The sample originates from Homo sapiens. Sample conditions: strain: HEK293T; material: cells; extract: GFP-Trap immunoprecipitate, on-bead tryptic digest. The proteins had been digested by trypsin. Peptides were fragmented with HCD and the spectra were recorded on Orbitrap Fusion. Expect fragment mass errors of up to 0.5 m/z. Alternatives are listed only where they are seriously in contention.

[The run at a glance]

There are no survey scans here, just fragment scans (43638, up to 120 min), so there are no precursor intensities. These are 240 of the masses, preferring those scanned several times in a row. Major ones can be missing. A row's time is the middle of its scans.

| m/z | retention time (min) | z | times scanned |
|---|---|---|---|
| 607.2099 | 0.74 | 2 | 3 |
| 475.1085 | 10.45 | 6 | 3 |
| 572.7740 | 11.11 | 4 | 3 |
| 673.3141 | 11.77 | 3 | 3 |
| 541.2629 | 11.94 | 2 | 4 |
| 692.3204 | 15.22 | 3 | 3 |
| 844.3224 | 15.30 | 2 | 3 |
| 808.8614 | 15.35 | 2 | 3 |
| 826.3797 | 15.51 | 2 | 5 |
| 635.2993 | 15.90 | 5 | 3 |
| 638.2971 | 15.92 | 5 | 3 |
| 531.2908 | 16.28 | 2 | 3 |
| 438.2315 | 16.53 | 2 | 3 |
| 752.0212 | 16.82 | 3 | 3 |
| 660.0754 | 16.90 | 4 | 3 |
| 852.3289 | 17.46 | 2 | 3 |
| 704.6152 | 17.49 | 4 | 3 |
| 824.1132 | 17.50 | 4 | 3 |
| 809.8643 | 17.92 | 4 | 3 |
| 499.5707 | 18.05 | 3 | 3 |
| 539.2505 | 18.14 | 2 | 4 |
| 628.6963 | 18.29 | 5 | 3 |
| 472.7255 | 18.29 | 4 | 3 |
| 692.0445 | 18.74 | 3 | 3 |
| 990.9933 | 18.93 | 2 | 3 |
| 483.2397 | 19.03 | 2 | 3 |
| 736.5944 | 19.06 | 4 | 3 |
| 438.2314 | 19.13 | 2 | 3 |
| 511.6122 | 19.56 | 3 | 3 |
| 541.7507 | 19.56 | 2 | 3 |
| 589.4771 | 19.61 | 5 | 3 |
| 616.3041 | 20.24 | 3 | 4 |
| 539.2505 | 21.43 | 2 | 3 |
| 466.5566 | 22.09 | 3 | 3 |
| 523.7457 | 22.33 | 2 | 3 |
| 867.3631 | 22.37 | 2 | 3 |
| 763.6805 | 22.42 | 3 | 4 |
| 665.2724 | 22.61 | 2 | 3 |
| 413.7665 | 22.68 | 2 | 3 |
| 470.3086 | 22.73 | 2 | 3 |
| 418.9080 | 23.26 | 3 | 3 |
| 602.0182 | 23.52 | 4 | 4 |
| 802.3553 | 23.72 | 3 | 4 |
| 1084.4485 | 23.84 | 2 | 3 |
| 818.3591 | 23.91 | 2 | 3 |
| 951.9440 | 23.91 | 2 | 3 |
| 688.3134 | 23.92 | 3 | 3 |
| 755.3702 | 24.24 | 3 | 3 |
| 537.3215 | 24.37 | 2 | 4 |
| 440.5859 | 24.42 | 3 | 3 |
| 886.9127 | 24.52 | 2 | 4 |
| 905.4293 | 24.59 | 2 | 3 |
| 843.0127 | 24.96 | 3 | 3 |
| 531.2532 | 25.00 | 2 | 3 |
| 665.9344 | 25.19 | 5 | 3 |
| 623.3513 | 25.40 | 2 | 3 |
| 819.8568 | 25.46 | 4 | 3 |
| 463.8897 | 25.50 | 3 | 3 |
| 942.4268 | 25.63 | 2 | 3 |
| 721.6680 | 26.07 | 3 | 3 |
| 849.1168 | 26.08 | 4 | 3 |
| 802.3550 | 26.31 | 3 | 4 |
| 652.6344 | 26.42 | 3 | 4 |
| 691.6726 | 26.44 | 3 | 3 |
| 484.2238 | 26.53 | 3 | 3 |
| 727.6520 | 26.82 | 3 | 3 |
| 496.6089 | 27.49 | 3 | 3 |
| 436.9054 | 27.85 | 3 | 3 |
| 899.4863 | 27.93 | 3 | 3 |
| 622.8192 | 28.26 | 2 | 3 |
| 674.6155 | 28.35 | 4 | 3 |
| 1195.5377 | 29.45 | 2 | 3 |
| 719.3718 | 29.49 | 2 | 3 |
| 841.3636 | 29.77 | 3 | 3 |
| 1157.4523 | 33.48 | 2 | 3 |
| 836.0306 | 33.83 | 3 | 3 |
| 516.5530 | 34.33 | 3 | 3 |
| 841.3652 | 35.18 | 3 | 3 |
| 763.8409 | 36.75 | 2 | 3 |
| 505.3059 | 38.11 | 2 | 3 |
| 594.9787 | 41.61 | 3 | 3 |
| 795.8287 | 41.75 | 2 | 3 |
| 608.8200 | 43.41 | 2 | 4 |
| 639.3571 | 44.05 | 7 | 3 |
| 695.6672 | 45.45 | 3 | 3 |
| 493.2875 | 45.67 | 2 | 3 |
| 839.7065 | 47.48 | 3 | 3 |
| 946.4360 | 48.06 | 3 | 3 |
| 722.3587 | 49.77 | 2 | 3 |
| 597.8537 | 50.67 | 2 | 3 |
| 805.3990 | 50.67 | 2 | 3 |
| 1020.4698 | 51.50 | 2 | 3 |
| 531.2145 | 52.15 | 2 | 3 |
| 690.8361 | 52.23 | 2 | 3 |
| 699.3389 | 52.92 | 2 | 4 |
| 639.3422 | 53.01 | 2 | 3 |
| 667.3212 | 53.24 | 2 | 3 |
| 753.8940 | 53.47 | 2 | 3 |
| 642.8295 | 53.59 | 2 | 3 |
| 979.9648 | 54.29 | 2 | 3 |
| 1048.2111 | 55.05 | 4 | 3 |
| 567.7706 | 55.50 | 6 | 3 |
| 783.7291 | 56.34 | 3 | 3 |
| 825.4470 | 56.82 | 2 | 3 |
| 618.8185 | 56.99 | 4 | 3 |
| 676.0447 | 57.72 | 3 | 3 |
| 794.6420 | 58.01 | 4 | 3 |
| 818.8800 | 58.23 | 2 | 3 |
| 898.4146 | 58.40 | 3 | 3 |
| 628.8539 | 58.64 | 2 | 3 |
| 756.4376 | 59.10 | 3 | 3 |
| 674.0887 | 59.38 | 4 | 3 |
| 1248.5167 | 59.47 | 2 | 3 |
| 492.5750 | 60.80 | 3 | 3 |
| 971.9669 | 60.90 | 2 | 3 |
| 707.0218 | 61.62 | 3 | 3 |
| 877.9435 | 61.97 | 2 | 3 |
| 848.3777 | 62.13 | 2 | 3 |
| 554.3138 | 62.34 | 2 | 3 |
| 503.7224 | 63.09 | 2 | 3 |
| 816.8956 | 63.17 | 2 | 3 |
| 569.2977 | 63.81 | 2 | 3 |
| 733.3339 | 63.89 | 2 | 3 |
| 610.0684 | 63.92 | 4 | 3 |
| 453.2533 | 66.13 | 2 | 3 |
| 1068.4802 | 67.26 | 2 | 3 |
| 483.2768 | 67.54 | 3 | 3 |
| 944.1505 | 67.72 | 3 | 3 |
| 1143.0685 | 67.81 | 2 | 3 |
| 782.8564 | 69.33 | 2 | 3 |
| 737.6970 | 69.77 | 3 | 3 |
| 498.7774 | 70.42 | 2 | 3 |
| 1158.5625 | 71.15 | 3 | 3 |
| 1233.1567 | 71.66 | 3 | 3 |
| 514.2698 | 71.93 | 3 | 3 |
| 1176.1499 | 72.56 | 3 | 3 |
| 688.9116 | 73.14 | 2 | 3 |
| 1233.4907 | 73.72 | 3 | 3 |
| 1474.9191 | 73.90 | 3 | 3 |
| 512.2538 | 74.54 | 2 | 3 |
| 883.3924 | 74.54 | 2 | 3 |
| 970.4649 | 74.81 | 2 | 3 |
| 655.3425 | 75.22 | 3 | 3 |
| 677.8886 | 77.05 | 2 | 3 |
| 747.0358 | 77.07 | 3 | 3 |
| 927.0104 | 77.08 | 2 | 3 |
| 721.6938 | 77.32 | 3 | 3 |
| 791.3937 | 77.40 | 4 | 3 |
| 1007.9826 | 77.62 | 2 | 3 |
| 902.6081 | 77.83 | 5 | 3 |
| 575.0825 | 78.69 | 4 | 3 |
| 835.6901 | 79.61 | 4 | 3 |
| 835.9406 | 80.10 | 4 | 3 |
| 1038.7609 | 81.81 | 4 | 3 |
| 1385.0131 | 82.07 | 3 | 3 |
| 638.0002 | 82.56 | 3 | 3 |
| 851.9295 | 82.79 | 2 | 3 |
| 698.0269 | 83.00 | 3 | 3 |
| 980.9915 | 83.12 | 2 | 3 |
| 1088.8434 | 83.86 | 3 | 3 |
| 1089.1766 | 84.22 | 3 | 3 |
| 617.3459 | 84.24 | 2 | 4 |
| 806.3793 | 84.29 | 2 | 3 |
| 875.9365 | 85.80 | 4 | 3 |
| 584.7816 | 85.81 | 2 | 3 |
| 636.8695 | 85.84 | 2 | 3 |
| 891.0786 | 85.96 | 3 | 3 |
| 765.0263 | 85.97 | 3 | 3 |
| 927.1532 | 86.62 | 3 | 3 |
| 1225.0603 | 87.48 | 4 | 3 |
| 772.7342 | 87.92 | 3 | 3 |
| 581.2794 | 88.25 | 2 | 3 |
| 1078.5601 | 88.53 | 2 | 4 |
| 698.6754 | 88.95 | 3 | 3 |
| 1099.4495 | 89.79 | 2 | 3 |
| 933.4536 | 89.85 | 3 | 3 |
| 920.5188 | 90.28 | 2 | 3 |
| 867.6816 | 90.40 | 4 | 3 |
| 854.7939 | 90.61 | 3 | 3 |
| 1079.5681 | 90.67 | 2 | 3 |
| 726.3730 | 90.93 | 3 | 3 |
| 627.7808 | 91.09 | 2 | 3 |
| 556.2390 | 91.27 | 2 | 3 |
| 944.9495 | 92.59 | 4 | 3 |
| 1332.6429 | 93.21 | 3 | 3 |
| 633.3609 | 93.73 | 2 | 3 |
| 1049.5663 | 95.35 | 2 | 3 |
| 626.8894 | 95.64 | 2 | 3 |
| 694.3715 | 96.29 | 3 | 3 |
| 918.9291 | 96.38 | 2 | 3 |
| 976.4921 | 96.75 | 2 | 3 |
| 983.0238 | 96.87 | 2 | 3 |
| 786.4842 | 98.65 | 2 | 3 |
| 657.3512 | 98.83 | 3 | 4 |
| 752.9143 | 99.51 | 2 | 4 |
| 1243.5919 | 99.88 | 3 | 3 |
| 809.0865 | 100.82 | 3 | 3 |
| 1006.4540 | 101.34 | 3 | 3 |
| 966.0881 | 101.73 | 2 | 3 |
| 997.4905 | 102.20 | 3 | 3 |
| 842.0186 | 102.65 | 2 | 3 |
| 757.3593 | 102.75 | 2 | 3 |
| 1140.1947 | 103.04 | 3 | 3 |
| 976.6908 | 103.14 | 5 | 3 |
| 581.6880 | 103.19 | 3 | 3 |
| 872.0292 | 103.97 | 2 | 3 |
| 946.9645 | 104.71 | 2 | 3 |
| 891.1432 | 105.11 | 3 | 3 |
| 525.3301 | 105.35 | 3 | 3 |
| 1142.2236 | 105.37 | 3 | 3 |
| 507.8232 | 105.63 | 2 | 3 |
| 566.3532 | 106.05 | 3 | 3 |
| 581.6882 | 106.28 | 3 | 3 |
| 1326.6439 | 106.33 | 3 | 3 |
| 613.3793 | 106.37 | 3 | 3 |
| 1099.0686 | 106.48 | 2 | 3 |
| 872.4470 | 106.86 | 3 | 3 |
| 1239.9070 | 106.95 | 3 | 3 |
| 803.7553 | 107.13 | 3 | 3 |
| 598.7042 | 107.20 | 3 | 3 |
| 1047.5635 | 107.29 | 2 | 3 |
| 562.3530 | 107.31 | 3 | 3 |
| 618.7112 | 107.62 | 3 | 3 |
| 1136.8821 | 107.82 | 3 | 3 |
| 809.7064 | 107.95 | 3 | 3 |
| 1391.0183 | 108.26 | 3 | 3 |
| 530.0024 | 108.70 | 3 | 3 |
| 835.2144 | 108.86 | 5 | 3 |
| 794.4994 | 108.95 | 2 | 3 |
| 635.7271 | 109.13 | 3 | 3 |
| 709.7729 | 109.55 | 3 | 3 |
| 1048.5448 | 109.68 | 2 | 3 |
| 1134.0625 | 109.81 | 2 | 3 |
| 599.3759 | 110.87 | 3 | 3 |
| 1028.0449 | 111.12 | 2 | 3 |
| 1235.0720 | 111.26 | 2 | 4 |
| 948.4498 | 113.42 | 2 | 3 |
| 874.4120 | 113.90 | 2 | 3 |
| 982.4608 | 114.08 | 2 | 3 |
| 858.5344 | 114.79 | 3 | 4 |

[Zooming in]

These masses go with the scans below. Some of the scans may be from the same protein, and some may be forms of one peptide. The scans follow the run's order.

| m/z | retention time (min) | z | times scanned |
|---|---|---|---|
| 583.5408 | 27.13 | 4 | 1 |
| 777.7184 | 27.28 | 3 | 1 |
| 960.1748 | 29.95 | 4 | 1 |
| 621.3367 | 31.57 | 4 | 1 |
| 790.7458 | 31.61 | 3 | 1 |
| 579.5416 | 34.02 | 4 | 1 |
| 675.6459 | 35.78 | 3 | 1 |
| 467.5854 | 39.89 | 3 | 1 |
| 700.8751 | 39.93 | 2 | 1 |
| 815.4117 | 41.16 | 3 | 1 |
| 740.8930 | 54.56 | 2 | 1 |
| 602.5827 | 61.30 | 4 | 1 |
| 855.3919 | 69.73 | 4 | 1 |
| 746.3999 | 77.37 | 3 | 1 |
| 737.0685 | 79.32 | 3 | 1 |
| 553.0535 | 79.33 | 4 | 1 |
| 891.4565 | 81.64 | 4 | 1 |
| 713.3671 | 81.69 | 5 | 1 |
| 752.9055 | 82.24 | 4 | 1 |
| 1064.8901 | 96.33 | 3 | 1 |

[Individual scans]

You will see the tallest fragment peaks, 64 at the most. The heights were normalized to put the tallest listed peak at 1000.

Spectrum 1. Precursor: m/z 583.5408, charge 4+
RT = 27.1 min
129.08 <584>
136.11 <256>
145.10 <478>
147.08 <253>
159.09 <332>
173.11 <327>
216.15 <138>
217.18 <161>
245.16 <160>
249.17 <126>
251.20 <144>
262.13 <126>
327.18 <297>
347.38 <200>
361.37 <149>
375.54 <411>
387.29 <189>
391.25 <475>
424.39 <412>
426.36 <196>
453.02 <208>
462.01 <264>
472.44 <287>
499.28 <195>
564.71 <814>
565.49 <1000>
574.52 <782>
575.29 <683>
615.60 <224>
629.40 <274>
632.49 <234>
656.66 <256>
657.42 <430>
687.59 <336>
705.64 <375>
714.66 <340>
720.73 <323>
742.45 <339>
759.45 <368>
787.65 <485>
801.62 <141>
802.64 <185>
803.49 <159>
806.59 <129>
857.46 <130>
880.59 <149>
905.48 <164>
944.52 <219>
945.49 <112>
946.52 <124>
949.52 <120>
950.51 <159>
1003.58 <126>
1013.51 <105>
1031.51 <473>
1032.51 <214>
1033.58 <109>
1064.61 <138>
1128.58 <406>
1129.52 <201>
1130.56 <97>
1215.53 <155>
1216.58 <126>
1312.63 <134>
Best hit: ATGNDLRPPPPSPSSDLTHPM(+15.99)K
ID confidence: confident
Also possible: none
From: Ubiquitin carboxyl-terminal hydrolase 36 (USP36, Q9P275)
Peak identities: y1-H2O at 129.08, a2 at 145.10, y1 at 147.08, b2 at 173.11, b4-NH3 at 327.18, y3 at 391.25, b9++ at 462.01, y5 at 629.40, y13++ at 705.64, y20+++ at 720.73, y6 at 742.45, y15++ at 802.64, y7 at 857.46, y16++ at 880.59, b9-NH3 at 905.48, y8 at 944.52, y8 iso1 at 945.49, y9-H2O at 1013.51, y9 at 1031.51, y9 iso1 at 1032.51, y10 at 1128.58, y10 iso1 at 1129.52, y11 at 1215.53, y11 iso1 at 1216.58, y12 at 1312.63

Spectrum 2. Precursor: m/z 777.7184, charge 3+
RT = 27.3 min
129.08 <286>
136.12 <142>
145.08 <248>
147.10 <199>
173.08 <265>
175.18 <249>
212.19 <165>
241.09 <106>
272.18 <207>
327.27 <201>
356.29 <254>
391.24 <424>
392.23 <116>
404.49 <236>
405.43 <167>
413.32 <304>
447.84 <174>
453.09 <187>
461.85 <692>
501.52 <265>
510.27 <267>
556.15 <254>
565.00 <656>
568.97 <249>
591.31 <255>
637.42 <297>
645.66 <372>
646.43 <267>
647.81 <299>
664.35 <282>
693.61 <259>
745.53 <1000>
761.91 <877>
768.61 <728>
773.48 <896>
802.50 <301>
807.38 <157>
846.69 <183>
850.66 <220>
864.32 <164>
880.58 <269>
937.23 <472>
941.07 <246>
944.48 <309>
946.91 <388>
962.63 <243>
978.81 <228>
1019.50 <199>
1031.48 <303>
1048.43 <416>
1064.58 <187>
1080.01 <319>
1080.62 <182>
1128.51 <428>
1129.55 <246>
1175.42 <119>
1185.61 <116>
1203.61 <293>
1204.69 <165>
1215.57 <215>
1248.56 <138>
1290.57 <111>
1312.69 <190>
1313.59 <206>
The same neutral mass as scan 1, in a different charge state and at about the same time. Shared peaks include that scan's y3, y8, y9, y10, y11, y12, y15++ and y16++.
Best hit: ATGNDLRPPPPSPSSDLTHPM(+15.99)K
ID confidence: confident
Also possible: none
From: Ubiquitin carboxyl-terminal hydrolase 36 (USP36, Q9P275)
Peak identities: y1-H2O at 129.08, a2 at 145.08, y1 at 147.10, b2 at 173.08, b3-H2O at 212.19, y3 at 391.24, y3 iso1 at 392.23, b8++ at 413.32, b9++ at 461.85, y4-H2O or b10++ at 510.27, y10++ at 565.00, y12-H2O++ or b19+++ at 647.81, y15++ at 802.50, b8-H2O at 807.38, y16++ at 880.58, y17++ at 937.23, y8 at 944.48, b10 or b20++ at 1019.50, y9 at 1031.48, y20++ at 1080.01, y10 at 1128.51, y10 iso1 at 1129.55, b12-H2O at 1185.61, b12 at 1203.61, b12 iso1 at 1204.69, y11 at 1215.57, y12 at 1312.69

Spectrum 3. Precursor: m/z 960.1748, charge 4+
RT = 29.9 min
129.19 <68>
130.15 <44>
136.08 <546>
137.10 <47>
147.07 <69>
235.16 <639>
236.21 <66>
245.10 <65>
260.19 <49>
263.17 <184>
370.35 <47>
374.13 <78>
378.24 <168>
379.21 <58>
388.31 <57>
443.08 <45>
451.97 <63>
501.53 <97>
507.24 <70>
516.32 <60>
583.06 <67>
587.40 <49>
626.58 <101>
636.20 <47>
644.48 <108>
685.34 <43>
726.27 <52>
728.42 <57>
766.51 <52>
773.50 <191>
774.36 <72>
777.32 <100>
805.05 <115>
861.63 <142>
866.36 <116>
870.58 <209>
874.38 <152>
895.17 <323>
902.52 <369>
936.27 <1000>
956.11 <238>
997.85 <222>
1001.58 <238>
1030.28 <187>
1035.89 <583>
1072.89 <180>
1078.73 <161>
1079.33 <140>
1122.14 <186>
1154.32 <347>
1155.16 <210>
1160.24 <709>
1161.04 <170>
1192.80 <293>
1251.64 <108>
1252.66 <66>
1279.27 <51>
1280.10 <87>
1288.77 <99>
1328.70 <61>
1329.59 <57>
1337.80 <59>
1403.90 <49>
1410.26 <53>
Best hit: YVDEENS(+79.97)DGETSNHRLQETSSQSYVEEQKQLK
ID confidence: unlikely
Also possible: YVDEENSDGETS(+79.97)NHRLQETSSQSYVEEQKQLK (unlikely); YVDEENSDGET(+79.97)SNHRLQETSSQSYVEEQKQLK (unlikely); YVDEENSDGETSNHRLQETS(+79.97)SQSYVEEQKQLK (unlikely)
From: Protein KRI1 homolog (KRI1, Q8N9T8), if the peptide is right
Peak identities for the leading candidate: y1-H2O at 129.19, Imm-Y at 136.08, y1 at 147.07, a2 at 235.16, b2-H2O at 245.10, y2 at 260.19, b2 at 263.17, y3-H2O at 370.35, b3 at 378.24, b3 iso1 at 379.21, y3 at 388.31, y7++ at 451.97, y8++ at 501.53, b4 at 507.24, y4 at 516.32, y9++ at 583.06, y10++ at 626.58, b5 at 636.20, y5 at 644.48, y6 at 773.50, y6 iso1 at 774.36, y13++ at 777.32, y22+++ at 874.38, y7 at 902.52, y26-H3PO4+++ at 997.85, y8 at 1001.58, y26+++ at 1030.28, y27-H3PO4+++ at 1035.89, y29+++ at 1154.32, y30+++ at 1192.80, y10 at 1251.64, y10 iso1 at 1252.66, b23-H3PO4++ at 1288.77, b23-H2O++ at 1328.70, b23++ at 1337.80, y24++ at 1403.90, b24-H2O++ at 1410.26

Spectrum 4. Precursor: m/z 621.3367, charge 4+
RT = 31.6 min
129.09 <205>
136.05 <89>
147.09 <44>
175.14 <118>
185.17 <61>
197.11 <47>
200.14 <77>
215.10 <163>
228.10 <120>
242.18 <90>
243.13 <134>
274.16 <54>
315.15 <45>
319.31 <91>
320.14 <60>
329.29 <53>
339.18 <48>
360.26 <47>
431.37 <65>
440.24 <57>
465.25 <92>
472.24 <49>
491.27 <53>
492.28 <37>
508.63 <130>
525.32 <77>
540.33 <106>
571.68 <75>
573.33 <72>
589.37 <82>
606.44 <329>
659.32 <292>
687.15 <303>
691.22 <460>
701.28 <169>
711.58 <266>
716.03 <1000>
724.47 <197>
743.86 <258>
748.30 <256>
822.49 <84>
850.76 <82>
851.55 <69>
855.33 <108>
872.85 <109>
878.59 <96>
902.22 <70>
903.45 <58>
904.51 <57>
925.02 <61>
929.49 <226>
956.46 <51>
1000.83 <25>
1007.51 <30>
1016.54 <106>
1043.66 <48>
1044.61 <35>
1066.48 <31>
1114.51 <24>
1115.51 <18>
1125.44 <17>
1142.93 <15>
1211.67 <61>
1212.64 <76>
Best hit: LKSPVLSNTTTEPASTMSPPPAKK
ID confidence: confident
Also possible: none
From: Ubiquitin carboxyl-terminal hydrolase 36 (USP36, Q9P275)
Peak identities: y1-H2O at 129.09, y1 at 147.09, b2 at 242.18, y6++ at 319.31, b5 at 525.32, y5 at 540.33, y12++ at 606.44, b14-H2O++ at 711.58, y7 at 724.47, y16++ or b8-NH3 at 822.49, y8 at 855.33, y9 at 956.46, y10 at 1043.66, y10 iso1 at 1044.61, y11 at 1114.51, y11 iso1 at 1115.51, y12 at 1211.67

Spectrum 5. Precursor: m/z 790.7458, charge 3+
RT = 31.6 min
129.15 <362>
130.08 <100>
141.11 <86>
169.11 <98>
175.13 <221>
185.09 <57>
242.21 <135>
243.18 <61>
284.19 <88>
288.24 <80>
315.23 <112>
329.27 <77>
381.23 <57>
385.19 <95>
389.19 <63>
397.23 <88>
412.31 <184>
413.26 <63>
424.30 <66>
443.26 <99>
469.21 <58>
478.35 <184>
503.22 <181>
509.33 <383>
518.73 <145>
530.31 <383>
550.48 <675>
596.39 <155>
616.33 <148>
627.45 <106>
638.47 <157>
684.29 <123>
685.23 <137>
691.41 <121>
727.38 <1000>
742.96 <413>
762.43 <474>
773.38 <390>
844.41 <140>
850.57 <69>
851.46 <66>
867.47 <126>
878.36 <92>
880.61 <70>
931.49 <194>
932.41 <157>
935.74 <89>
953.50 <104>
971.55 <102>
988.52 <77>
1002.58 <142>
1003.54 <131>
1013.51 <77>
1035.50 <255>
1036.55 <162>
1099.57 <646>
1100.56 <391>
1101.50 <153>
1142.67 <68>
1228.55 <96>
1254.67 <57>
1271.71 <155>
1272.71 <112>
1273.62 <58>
Relative to scan 4, the neutral mass is about 112.10 Da lighter. The peaks in common include that scan's b2. Shifted by that mass, divided by the ion's charge: that scan's y9 to 844.41 (y8 here), y10 to 931.49 (y9 here), y11 to 1002.58 (y10 here), y12 to 1099.57 (y11 here), y12++ to 550.48 (y11++ here).
Best hit: LKSPVLSNTTTEPASTM(+15.99)SPPPAK
ID confidence: confident
Also possible: none
From: Ubiquitin carboxyl-terminal hydrolase 36 (USP36, Q9P275)
Peak identities: y1-H2O at 129.15, b2 at 242.21, y3 at 315.23, b3 at 329.27, y4 at 412.31, y4 iso1 at 413.26, y5 at 509.33, y11++ at 550.48, y6 at 596.39, b12-H2O++ at 627.45, b6 at 638.47, b13++ at 685.23, y8 at 844.41, y9 at 931.49, y10 at 1002.58, y11 at 1099.57, y11 iso1 at 1100.56, b11 at 1142.67, y12 at 1228.55, b12-NH3 at 1254.67, b12 at 1271.71, b12 iso1 at 1272.71

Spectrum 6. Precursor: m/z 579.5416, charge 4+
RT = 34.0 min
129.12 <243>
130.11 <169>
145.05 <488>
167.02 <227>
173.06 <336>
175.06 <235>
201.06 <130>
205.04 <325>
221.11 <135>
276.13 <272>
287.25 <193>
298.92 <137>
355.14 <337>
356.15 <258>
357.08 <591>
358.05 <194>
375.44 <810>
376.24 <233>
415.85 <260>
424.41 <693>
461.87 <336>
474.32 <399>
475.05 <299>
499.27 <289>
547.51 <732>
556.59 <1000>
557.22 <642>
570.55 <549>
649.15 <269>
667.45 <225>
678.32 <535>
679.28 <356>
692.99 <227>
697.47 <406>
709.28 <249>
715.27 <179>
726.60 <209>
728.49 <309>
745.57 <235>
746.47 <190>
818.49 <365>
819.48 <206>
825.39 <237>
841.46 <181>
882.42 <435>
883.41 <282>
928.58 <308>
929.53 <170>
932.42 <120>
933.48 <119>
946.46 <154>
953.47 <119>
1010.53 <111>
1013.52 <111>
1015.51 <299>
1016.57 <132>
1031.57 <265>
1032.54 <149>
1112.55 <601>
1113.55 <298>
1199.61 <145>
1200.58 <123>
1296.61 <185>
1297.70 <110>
Against scan 2, this peptide measures about 16.00 Da lighter. Recurring here: that scan's b2 and b9++. Shifted by that mass: scan 2's y3 to 375.44, y8 to 928.58, y9 to 1015.51, y10 to 1112.55, y11 to 1199.61.
Best hit: ATGNDLRPPPPSPSSDLTHPMK
ID confidence: confident
Also possible: none
From: Ubiquitin carboxyl-terminal hydrolase 36 (USP36, Q9P275)
Peak identities: y1-H2O at 129.12, a2 at 145.05, b2 at 173.06, y3 at 375.44, b9++ at 461.87, y12++ at 649.15, y13++ at 697.47, y20+++ at 715.27, y6 at 726.60, b7 at 728.49, b8 at 825.39, y7 at 841.46, y8 at 928.58, y8 iso1 at 929.53, b20-H2O++ at 1010.53, y9 at 1015.51, y9 iso1 at 1016.57, y10 at 1112.55, y10 iso1 at 1113.55, y11 at 1199.61, y11 iso1 at 1200.58, y12 at 1296.61, y12 iso1 at 1297.70

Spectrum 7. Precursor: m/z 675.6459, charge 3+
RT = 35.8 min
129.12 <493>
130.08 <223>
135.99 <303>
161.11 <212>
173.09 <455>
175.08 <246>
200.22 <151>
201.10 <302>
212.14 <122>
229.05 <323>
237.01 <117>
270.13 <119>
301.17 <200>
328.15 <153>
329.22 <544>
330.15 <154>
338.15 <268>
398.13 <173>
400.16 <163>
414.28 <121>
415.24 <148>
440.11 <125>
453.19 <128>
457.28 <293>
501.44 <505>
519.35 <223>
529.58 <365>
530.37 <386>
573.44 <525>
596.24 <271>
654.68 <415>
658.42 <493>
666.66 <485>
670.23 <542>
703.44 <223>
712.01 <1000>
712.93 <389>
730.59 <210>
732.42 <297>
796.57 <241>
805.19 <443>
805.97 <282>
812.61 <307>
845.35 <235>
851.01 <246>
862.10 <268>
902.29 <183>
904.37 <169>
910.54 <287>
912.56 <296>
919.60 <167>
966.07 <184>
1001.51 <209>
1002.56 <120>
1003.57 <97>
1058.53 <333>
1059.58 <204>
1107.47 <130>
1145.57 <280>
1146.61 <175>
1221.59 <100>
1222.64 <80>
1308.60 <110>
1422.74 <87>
Best hit: STNNWNYSGPGDKFQPGR
ID confidence: confident
Also possible: none
From: Zinc finger protein 106 (ZNF106, Q9H2Y7)
Peak identities: Imm-Y at 135.99, a2 at 161.11, y1 at 175.08, y4++ at 229.05, y3 at 329.22, b4-NH3 at 400.16, y4 at 457.28, y9++ at 501.44, y10++ at 529.58, y11++ at 573.44, y12++ at 654.68, y13++ at 712.01, y6 at 732.42, y14++ at 805.19, y15++ at 862.10, y8 at 904.37, y9 at 1001.51, y9 iso1 at 1002.56, y10 at 1058.53, y10 iso1 at 1059.58, y11 at 1145.57, y11 iso1 at 1146.61, y12 at 1308.60, y13 at 1422.74

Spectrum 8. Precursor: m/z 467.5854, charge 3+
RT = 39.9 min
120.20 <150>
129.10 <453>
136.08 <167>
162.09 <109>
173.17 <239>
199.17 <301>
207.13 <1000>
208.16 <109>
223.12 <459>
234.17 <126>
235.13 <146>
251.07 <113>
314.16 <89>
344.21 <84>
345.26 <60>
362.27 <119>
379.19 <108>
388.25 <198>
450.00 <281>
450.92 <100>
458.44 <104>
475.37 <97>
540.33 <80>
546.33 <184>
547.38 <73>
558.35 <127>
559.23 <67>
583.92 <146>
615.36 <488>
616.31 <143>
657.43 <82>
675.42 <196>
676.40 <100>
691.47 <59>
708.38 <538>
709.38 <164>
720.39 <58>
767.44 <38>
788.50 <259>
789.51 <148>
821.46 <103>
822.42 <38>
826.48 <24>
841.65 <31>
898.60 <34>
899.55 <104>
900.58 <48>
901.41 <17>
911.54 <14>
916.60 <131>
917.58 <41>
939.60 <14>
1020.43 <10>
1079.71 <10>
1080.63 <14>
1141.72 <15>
Best hit: SFSYQLEALKSK
ID confidence: confident
Also possible: none
From: Ubiquitin carboxyl-terminal hydrolase 36 (USP36, Q9P275)
Peak identities: Imm-F at 120.20, y1-H2O at 129.10, Imm-Y at 136.08, a2 at 207.13, y2 at 234.17, b2 at 235.13, y3-H2O at 344.21, y3 at 362.27, y8-H2O++ at 450.00, y4 at 475.37, y9++ at 540.33, y5 at 546.33, y5 iso1 at 547.38, y10++ at 583.92, y11++ or y6-H2O at 657.43, y6 at 675.42, y6 iso1 at 676.40, b6-H2O at 708.38, b6-H2O iso1 at 709.38, y7 at 788.50, y7 iso1 at 789.51, y8-H2O at 898.60, y8-NH3 at 899.55, y8-NH3 iso1 at 900.58, y8 at 916.60, y8 iso1 at 917.58, y9 at 1079.71

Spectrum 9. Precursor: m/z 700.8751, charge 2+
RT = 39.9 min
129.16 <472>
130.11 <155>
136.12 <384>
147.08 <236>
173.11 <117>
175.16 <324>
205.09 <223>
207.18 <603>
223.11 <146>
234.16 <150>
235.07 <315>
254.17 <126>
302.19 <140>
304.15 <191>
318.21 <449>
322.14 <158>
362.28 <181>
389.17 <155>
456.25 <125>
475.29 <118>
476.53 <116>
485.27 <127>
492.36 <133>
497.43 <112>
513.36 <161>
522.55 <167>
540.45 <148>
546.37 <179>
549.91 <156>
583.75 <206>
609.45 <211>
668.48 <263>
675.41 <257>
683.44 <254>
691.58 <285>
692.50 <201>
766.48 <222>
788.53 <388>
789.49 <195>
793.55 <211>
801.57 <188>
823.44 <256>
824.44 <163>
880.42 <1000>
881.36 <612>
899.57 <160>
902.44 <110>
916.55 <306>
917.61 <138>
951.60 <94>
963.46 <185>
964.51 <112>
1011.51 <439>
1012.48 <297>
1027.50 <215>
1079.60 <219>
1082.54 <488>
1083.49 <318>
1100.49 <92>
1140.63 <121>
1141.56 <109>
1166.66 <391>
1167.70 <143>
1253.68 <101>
Same neutral mass as scan 8, in a different charge state and at about the same time. Shared peaks include scan 8's y3, y4, y5, y6, y7, y8, y9 and y9++.
Best hit: SFSYQLEALKSK
ID confidence: confident
Also possible: none
From: Ubiquitin carboxyl-terminal hydrolase 36 (USP36, Q9P275)
Peak identities: y1-H2O at 129.16, Imm-Y at 136.12, y1 at 147.08, a2 at 207.18, y2 at 234.16, b2 at 235.07, b3-H2O at 304.15, b3 at 322.14, y3 at 362.28, y4 at 475.29, b4 at 485.27, y9++ at 540.45, y5 at 546.37, y6 at 675.41, y7 at 788.53, y7 iso1 at 789.49, y8-NH3 at 899.57, y8 at 916.55, y8 iso1 at 917.61, y9 at 1079.60, y10 at 1166.66

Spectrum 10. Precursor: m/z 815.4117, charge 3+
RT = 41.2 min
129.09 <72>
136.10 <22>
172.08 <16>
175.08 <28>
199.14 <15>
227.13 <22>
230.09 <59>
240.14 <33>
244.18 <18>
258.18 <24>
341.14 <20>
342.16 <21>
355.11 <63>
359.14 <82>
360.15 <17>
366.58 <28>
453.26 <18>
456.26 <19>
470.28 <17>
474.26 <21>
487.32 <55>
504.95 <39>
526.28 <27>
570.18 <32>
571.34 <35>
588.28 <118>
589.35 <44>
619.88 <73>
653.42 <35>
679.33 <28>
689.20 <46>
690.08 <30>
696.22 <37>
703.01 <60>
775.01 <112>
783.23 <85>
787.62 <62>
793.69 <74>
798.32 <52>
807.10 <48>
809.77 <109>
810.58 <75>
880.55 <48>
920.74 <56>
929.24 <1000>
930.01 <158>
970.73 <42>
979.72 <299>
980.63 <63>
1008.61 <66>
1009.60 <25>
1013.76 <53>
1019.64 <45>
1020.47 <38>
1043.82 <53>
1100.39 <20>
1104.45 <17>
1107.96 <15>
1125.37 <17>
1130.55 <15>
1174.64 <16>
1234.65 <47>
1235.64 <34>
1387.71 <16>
Best hit: NDEKTPQGAVPAYLLDREGQSR
ID confidence: probable
Also possible: none
From: Ribosome biogenesis protein NSA2 homolog (NSA2, O95478)
Peak identities: Imm-Y at 136.10, y1 at 175.08, b2 at 230.09, b3-NH3 at 342.16, b3 at 359.14, b3 iso1 at 360.15, b4 at 487.32, b5-H2O at 570.18, b5-NH3 at 571.34, b5 at 588.28, b5 iso1 at 589.35, y19+++ at 696.22, y12++ at 703.01, prec-H2O+++ at 809.77, y16++ at 880.55, y17++ at 929.24, y18++ at 979.72, y19++ at 1043.82

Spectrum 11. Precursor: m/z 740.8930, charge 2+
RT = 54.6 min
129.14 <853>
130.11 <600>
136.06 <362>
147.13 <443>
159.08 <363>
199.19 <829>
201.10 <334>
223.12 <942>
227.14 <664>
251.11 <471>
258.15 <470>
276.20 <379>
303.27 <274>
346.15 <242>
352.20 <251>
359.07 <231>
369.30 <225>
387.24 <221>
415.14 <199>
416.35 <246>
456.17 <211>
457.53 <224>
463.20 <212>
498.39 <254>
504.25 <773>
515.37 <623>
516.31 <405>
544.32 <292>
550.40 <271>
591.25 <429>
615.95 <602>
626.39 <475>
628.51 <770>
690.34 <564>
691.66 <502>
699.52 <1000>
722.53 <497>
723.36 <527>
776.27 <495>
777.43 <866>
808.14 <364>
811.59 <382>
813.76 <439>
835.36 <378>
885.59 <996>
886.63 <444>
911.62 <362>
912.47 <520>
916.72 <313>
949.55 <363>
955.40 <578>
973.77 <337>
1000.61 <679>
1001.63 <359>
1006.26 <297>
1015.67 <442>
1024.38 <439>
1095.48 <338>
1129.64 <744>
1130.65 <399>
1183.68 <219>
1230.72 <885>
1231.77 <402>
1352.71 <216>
Best hit: SYTEDWAIVIRK
ID confidence: confident
Also possible: none
From: Dedicator of cytokinesis protein 7 (DOCK7, Q96N67)
Peak identities: y1-H2O at 129.14, Imm-Y at 136.06, y1 at 147.13, Imm-W at 159.08, a2 at 223.12, b2 at 251.11, y2 at 303.27, b3 at 352.20, y3 at 416.35, b4-H2O at 463.20, y4-NH3 at 498.39, y4 at 515.37, y10++ at 615.95, y5 at 628.51, y6 at 699.52, b7-H2O at 835.36, y7 at 885.59, y7 iso1 at 886.63, y8 at 1000.61, y8 iso1 at 1001.63, y9 at 1129.64, y9 iso1 at 1130.65, y10 at 1230.72, y10 iso1 at 1231.77

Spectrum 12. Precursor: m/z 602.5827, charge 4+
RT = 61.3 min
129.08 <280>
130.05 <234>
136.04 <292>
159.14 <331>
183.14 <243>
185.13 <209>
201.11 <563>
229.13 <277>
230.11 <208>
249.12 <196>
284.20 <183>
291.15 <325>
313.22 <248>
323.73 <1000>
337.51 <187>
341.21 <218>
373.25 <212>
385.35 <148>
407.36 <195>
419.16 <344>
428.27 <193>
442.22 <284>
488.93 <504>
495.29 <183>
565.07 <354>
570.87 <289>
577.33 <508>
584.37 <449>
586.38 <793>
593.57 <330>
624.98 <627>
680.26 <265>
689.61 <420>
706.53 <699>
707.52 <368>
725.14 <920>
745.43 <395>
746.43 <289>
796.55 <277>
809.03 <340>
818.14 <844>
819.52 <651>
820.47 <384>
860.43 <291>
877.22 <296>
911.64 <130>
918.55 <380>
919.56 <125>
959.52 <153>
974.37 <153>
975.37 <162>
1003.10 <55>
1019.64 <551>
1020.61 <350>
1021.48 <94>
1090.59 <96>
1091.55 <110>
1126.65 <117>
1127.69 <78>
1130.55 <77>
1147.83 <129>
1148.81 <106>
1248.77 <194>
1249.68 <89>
Best hit: YKDGIPVSVAETQTVISSIKGSK
ID confidence: confident
Also possible: none
From: Zinc finger protein 106 (ZNF106, Q9H2Y7)
Peak identities: y1-H2O at 129.08, Imm-Y at 136.04, y3 at 291.15, b3 at 407.36, y4 at 419.16, b5 at 577.33, y12++ at 624.98, y13++ at 689.61, y7 or b20+++ at 706.53, y14++ at 725.14, b14++ at 745.43, y16++ at 818.14, y8 at 819.52, y8 iso1 at 820.47, b8 at 860.43, y9 at 918.55, y9 iso1 at 919.56, b9 at 959.52, y10 at 1019.64, y10 iso1 at 1020.61, y11 at 1147.83, y11 iso1 at 1148.81, y12 at 1248.77, y12 iso1 at 1249.68

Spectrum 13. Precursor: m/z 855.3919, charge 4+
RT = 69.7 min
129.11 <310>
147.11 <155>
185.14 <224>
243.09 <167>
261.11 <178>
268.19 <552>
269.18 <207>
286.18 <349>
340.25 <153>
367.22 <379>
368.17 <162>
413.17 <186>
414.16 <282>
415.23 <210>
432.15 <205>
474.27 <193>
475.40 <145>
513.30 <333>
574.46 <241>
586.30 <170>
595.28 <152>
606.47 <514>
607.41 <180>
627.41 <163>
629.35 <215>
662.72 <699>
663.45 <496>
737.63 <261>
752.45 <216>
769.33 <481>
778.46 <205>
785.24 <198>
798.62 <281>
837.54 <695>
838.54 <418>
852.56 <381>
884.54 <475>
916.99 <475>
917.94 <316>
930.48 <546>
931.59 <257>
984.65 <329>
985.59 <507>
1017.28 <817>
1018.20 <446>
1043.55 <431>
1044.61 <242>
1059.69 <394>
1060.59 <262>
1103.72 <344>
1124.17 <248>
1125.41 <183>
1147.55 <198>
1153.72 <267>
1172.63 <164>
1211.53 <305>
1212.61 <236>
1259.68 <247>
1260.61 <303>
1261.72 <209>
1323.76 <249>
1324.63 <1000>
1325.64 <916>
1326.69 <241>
Best hit: KVTGNEMLGLEEGDLEDDFDPAQHDQLM(+15.99)QK
ID confidence: probable
Also possible: none
From: Protein KRI1 homolog (KRI1, Q8N9T8)
Peak identities: y1-H2O at 129.11, y1 at 147.11, y4++ at 268.19, y10++ at 606.47, b6 at 629.35, y5 at 663.45, b14++ or y12++ at 737.63, y6 at 778.46, y14++ at 852.56, y15++ at 916.99, b9 at 930.48, b9 iso1 at 931.59, y8 or b10 at 1043.55, y18++ at 1059.69, y19++ at 1124.17, b11 at 1172.63, y10 at 1211.53, y10 iso1 at 1212.61

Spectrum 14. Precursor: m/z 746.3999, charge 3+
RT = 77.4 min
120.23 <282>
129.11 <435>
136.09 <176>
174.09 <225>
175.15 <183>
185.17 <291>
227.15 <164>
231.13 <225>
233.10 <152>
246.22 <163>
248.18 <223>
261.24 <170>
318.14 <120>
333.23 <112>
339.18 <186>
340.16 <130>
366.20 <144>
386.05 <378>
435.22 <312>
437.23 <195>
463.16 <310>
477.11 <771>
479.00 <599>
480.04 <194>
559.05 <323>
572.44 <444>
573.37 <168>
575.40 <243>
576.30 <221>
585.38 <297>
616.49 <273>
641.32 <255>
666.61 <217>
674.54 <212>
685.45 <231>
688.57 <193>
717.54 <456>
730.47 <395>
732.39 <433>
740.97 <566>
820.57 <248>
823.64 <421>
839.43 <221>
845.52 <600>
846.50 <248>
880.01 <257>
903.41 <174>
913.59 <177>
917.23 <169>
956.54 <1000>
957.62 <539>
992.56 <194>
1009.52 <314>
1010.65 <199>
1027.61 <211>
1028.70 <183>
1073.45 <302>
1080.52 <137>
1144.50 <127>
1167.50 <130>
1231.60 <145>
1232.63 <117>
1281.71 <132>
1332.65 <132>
Best hit: KEDLVFIFW(+31.99)APESAPLKSK
ID confidence: probable
Also possible: none
From: Cofilin-1 (CFL1, P23528) (or a close relative)
Peak identities: Imm-F at 120.23, y1-H2O at 129.11, y9++ at 479.00, y5 at 572.44, y5 iso1 at 573.37, b5 at 585.38, b10++ at 641.32, y7 at 730.47, b6 at 732.39, b7 at 845.52, b7 iso1 at 846.50, y9 at 956.54, y9 iso1 at 957.62, b8 at 992.56, y10 at 1027.61, b10 at 1281.71

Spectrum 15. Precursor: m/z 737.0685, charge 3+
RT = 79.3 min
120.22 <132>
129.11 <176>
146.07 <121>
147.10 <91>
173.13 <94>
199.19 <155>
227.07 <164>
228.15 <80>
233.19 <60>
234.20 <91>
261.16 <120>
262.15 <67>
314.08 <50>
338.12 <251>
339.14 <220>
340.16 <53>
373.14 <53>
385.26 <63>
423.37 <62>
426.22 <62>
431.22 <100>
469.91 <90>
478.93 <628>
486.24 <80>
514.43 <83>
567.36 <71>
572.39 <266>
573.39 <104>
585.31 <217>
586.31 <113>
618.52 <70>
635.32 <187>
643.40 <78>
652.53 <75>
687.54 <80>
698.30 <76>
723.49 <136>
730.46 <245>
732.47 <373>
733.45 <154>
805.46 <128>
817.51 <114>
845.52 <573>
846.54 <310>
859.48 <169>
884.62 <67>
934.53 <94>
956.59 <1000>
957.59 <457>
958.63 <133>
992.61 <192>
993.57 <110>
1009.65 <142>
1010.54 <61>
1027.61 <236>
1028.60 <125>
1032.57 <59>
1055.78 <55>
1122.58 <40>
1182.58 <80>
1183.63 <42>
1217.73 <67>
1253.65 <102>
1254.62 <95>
Against scan 14, this peptide measures about 27.99 Da lighter. Recurring here: scan 14's b6, b7, b8, y5, y7, y9, y9++ and y10. Moved by the same mass: that scan's b10 to 1253.65.
Best hit: KEDLVFIFW(+3.99)APESAPLKSK
ID confidence: probable
Also possible: none
From: Cofilin-1 (CFL1, P23528) (or a close relative)
Peak identities: Imm-F at 120.22, y1-H2O at 129.11, y1 at 147.10, y2 at 234.20, b3 at 373.14, b7++ at 423.37, y9-H2O++ at 469.91, y9++ at 478.93, b4 at 486.24, y10++ at 514.43, b5-H2O at 567.36, y5 at 572.39, y5 iso1 at 573.39, b5 at 585.31, b10-H2O++ at 618.52, y6 at 643.40, y7 at 730.46, b6 at 732.47, b6 iso1 at 733.45, a7 at 817.51, b7 at 845.52, b7 iso1 at 846.54, y8 at 859.48, y9 at 956.59, y9 iso1 at 957.59, b8 at 992.61, b8 iso1 at 993.57, y10 at 1027.61, y10 iso1 at 1028.60, b9 at 1182.58, b9 iso1 at 1183.63, y11 at 1217.73, b10 at 1253.65, b10 iso1 at 1254.62

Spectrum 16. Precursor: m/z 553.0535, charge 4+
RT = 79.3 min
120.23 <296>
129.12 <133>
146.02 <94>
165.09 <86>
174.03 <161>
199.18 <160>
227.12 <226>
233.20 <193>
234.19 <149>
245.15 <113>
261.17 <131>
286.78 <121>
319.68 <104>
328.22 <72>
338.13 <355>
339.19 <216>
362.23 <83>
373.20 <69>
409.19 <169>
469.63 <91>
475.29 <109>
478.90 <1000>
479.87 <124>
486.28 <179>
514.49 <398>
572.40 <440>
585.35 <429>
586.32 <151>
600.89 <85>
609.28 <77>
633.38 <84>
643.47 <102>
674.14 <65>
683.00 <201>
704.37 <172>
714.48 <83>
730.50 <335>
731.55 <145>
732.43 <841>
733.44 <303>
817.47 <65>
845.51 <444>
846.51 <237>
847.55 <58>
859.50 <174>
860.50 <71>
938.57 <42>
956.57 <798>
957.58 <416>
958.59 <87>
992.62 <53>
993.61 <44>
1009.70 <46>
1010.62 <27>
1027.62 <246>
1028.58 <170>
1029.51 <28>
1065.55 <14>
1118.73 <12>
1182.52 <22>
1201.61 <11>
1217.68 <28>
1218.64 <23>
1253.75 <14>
Same neutral mass as scan 15, at another charge and at about the same time. Shared peaks include that scan's y6, y7, y8, y9, y9++, y10, y10++ and y11.
Best hit: KEDLVFIFW(+3.99)APESAPLKSK
ID confidence: probable
Also possible: none
From: Cofilin-1 (CFL1, P23528) (or a close relative)
Peak identities: Imm-F at 120.23, y1-H2O at 129.12, y2 at 234.19, y5++ at 286.78, y9+++ at 319.68, y3 at 362.23, b3 at 373.20, y4 at 475.29, y9++ at 478.90, b4 at 486.28, y10++ at 514.49, y5 at 572.40, b5 at 585.35, b5 iso1 at 586.32, y11++ at 609.28, y6 at 643.47, y12++ at 683.00, a6 at 704.37, b6-H2O at 714.48, y7 at 730.50, y7 iso1 at 731.55, b6 at 732.43, b6 iso1 at 733.44, a7 at 817.47, b7 at 845.51, b7 iso1 at 846.51, y8 at 859.50, y8 iso1 at 860.50, y9-H2O at 938.57, y9 at 956.57, y9 iso1 at 957.58, b8 at 992.62, y10 at 1027.62, y10 iso1 at 1028.58, b9 at 1182.52, y11 at 1217.68, y11 iso1 at 1218.64, b10 at 1253.75

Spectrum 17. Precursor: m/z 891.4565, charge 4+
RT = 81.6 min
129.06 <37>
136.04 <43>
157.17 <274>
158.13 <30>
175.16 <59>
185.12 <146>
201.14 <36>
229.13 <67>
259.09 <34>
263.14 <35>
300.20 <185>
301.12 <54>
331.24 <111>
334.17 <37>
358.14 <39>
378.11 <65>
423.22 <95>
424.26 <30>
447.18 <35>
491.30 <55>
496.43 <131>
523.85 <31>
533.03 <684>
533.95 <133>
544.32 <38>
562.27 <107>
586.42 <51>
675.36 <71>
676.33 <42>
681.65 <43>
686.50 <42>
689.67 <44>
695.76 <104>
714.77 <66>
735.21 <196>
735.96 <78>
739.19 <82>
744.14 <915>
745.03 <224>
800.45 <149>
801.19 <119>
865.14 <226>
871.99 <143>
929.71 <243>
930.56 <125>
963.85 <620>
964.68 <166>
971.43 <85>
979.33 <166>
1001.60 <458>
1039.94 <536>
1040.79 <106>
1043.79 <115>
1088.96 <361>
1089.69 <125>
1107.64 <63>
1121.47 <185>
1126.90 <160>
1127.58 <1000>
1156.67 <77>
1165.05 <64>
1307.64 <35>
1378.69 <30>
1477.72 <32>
Best hit: ALDFDISETRTEVEVEELPPIDHGIPITDRR
ID confidence: confident
Also possible: none
From: Protein IMPACT (IMPACT, Q9P2X3)
Peak identities: a2 or y1-H2O at 157.17, y1 at 175.16, b2 at 185.12, b3 at 300.20, y2 at 331.24, b4 at 447.18, y9++ at 533.03, b5-H2O at 544.32, b5 at 562.27, b6 at 675.36, y12++ at 695.76, b13++ or y6-H2O at 739.19, y13++ at 744.14, y15++ at 865.14, y16++ at 929.71, y25+++ at 963.85, y17++ at 979.33, y26+++ at 1001.60, b28+++ or y27+++ at 1039.94, y18++ at 1043.79, y28+++ at 1088.96, y29+++ or b20-H2O++ at 1126.90, b12 at 1378.69, b13 at 1477.72

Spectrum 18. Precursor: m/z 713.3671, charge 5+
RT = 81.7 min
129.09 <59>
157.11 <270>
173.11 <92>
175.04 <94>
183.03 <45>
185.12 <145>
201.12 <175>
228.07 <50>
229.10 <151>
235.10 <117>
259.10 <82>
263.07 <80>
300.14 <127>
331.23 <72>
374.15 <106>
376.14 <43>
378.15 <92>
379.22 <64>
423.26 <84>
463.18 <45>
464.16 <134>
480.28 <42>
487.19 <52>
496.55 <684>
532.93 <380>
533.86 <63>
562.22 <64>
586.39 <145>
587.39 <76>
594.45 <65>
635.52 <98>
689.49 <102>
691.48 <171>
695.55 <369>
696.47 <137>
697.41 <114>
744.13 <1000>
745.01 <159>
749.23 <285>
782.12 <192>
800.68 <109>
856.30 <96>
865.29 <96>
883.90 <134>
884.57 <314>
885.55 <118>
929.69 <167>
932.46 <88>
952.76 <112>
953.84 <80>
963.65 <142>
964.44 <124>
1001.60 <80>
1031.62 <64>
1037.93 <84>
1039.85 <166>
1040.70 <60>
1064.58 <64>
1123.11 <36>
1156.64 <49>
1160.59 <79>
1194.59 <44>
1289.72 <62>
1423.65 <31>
Same neutral mass as scan 17, in a different charge state and at about the same time. Shared peaks include scan 17's y1, y2, y9++, y12++, y13++, y15++, y16++ and y25+++.
Best hit: ALDFDISETRTEVEVEELPPIDHGIPITDRR
ID confidence: confident
Also possible: none
From: Protein IMPACT (IMPACT, Q9P2X3)
Peak identities: a2 or y1-H2O at 157.11, y1 at 175.04, b2 at 185.12, b3 at 300.14, y2 at 331.23, y9++ at 532.93, b5 at 562.22, y12++ at 695.55, y13++ at 744.13, y14++ at 800.68, y15++ at 865.29, y16++ at 929.69, y25+++ at 963.65, y27+++ or b28+++ at 1039.85, y9 at 1064.58

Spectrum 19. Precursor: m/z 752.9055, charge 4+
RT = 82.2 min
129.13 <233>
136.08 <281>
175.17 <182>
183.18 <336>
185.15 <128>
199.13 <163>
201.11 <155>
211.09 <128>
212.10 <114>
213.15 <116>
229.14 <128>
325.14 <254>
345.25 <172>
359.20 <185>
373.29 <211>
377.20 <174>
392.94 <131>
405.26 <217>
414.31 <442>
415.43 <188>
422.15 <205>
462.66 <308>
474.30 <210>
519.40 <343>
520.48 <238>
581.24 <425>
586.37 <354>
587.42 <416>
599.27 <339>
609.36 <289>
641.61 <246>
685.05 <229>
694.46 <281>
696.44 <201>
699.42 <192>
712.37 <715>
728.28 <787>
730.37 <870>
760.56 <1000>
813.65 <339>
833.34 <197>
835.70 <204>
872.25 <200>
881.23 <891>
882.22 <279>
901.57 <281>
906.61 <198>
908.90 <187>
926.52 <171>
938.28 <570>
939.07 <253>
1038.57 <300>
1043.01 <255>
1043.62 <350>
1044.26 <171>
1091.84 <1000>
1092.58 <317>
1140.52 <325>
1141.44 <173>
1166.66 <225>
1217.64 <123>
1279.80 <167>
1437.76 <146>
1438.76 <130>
Best hit: THSTATMPPPINPILASLQHNSILTPTR
ID confidence: confident
Also possible: none
From: Ubiquitin-associated protein 1 (UBAP1, Q9NZ09)
Peak identities: y1 at 175.17, a2 at 211.09, y3 at 373.29, b8++ at 414.31, b9++ at 462.66, y4 at 474.30, y5 at 587.42, b6 at 599.27, b7-H2O at 712.37, y20+++ at 728.28, b7 at 730.37, y21+++ at 760.56, y16-H2O++ at 872.25, y16++ at 881.23, y8 at 901.57, y17++ at 938.28, y9 at 1038.57, y19++ at 1043.01, y20++ at 1091.84, y21++ at 1140.52, y10 at 1166.66, y11 at 1279.80, y13 at 1437.76, y13 iso1 at 1438.76

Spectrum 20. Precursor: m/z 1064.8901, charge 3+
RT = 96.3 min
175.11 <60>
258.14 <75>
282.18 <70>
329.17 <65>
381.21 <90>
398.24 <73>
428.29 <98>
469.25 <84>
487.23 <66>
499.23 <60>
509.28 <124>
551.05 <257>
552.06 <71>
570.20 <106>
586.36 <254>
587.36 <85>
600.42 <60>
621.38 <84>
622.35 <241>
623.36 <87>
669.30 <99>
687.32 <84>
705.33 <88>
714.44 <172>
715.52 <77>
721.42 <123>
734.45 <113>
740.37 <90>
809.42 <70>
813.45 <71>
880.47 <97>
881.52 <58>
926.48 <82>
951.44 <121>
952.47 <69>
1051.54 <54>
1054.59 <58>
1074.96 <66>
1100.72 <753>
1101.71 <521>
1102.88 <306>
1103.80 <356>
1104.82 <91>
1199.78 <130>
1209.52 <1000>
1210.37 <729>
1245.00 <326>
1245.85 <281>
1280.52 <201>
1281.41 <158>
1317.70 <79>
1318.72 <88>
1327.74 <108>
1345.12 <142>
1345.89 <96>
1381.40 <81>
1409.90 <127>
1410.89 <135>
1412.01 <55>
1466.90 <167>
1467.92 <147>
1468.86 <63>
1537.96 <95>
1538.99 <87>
Best hit: STSASAEAAPDGPALEEAAGPLVPGLVLGGFGKR
ID confidence: probable
Also possible: none
From: ATP-dependent RNA helicase DDX51 (DDX51, Q8N8A6)
Peak identities: y1 at 175.11, b3-H2O at 258.14, b4-H2O at 329.17, b6-H2O at 487.23, y11++ at 551.05, y12++ at 600.42, y6 at 621.38, b8-H2O at 687.32, b8 at 705.33, y7 at 734.45, y22++ at 1074.96, y11 at 1100.72, y11 iso1 at 1101.71, y12 at 1199.78, y25++ at 1209.52, y26++ at 1245.00, y27++ at 1280.52, y28++ at 1345.12, y14 at 1409.90, y14 iso1 at 1410.89, y15 at 1466.90, y15 iso1 at 1467.92, y16 at 1537.96, y16 iso1 at 1538.99

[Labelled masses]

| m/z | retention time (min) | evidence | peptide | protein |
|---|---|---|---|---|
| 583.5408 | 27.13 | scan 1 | ATGNDLRPPPPSPSSDLTHPM(+15.99)K | USP36 |
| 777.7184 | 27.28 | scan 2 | ATGNDLRPPPPSPSSDLTHPM(+15.99)K | USP36 |
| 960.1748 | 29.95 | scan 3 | YVDEENS(+79.97)DGETSNHRLQETSSQSYVEEQKQLK (only a guess) | KRI1, if the peptide is right |
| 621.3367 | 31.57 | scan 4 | LKSPVLSNTTTEPASTMSPPPAKK | USP36 |
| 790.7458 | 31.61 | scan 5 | LKSPVLSNTTTEPASTM(+15.99)SPPPAK | USP36 |
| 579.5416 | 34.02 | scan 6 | ATGNDLRPPPPSPSSDLTHPMK | USP36 |
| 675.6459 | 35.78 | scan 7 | STNNWNYSGPGDKFQPGR | ZNF106 |
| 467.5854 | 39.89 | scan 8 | SFSYQLEALKSK | USP36 |
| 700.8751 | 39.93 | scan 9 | SFSYQLEALKSK | USP36 |
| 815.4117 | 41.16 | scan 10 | NDEKTPQGAVPAYLLDREGQSR | NSA2 |
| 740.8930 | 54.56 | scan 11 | SYTEDWAIVIRK | DOCK7 |
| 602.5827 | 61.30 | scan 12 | YKDGIPVSVAETQTVISSIKGSK | ZNF106 |
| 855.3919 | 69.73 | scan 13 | KVTGNEMLGLEEGDLEDDFDPAQHDQLM(+15.99)QK | KRI1 |
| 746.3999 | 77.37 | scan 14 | KEDLVFIFW(+31.99)APESAPLKSK | CFL1 (or a close relative) |
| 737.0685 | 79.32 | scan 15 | KEDLVFIFW(+3.99)APESAPLKSK | CFL1 (or a close relative) |
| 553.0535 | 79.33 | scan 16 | KEDLVFIFW(+3.99)APESAPLKSK | CFL1 (or a close relative) |
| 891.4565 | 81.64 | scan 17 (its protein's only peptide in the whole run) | ALDFDISETRTEVEVEELPPIDHGIPITDRR | IMPACT (rests on one peptide) |
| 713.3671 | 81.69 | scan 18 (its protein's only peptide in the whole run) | ALDFDISETRTEVEVEELPPIDHGIPITDRR | IMPACT (rests on one peptide) |
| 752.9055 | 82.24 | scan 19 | THSTATMPPPINPILASLQHNSILTPTR | UBAP1 |
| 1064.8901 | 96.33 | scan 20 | STSASAEAAPDGPALEEAAGPLVPGLVLGGFGKR | DDX51 |

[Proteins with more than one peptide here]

- Scans 1, 2, 4, 5, 6, 8 and 9: 4 peptides of Ubiquitin carboxyl-terminal hydrolase 36 (USP36, Q9P275). These scans cover residues 48-59, 665-688 and 702-723 of its 1123 residues.
- Scans 7 and 12: 2 peptides of Zinc finger protein 106 (ZNF106, Q9H2Y7). These scans cover residues 231-248 and 1485-1507 of its 1883 residues.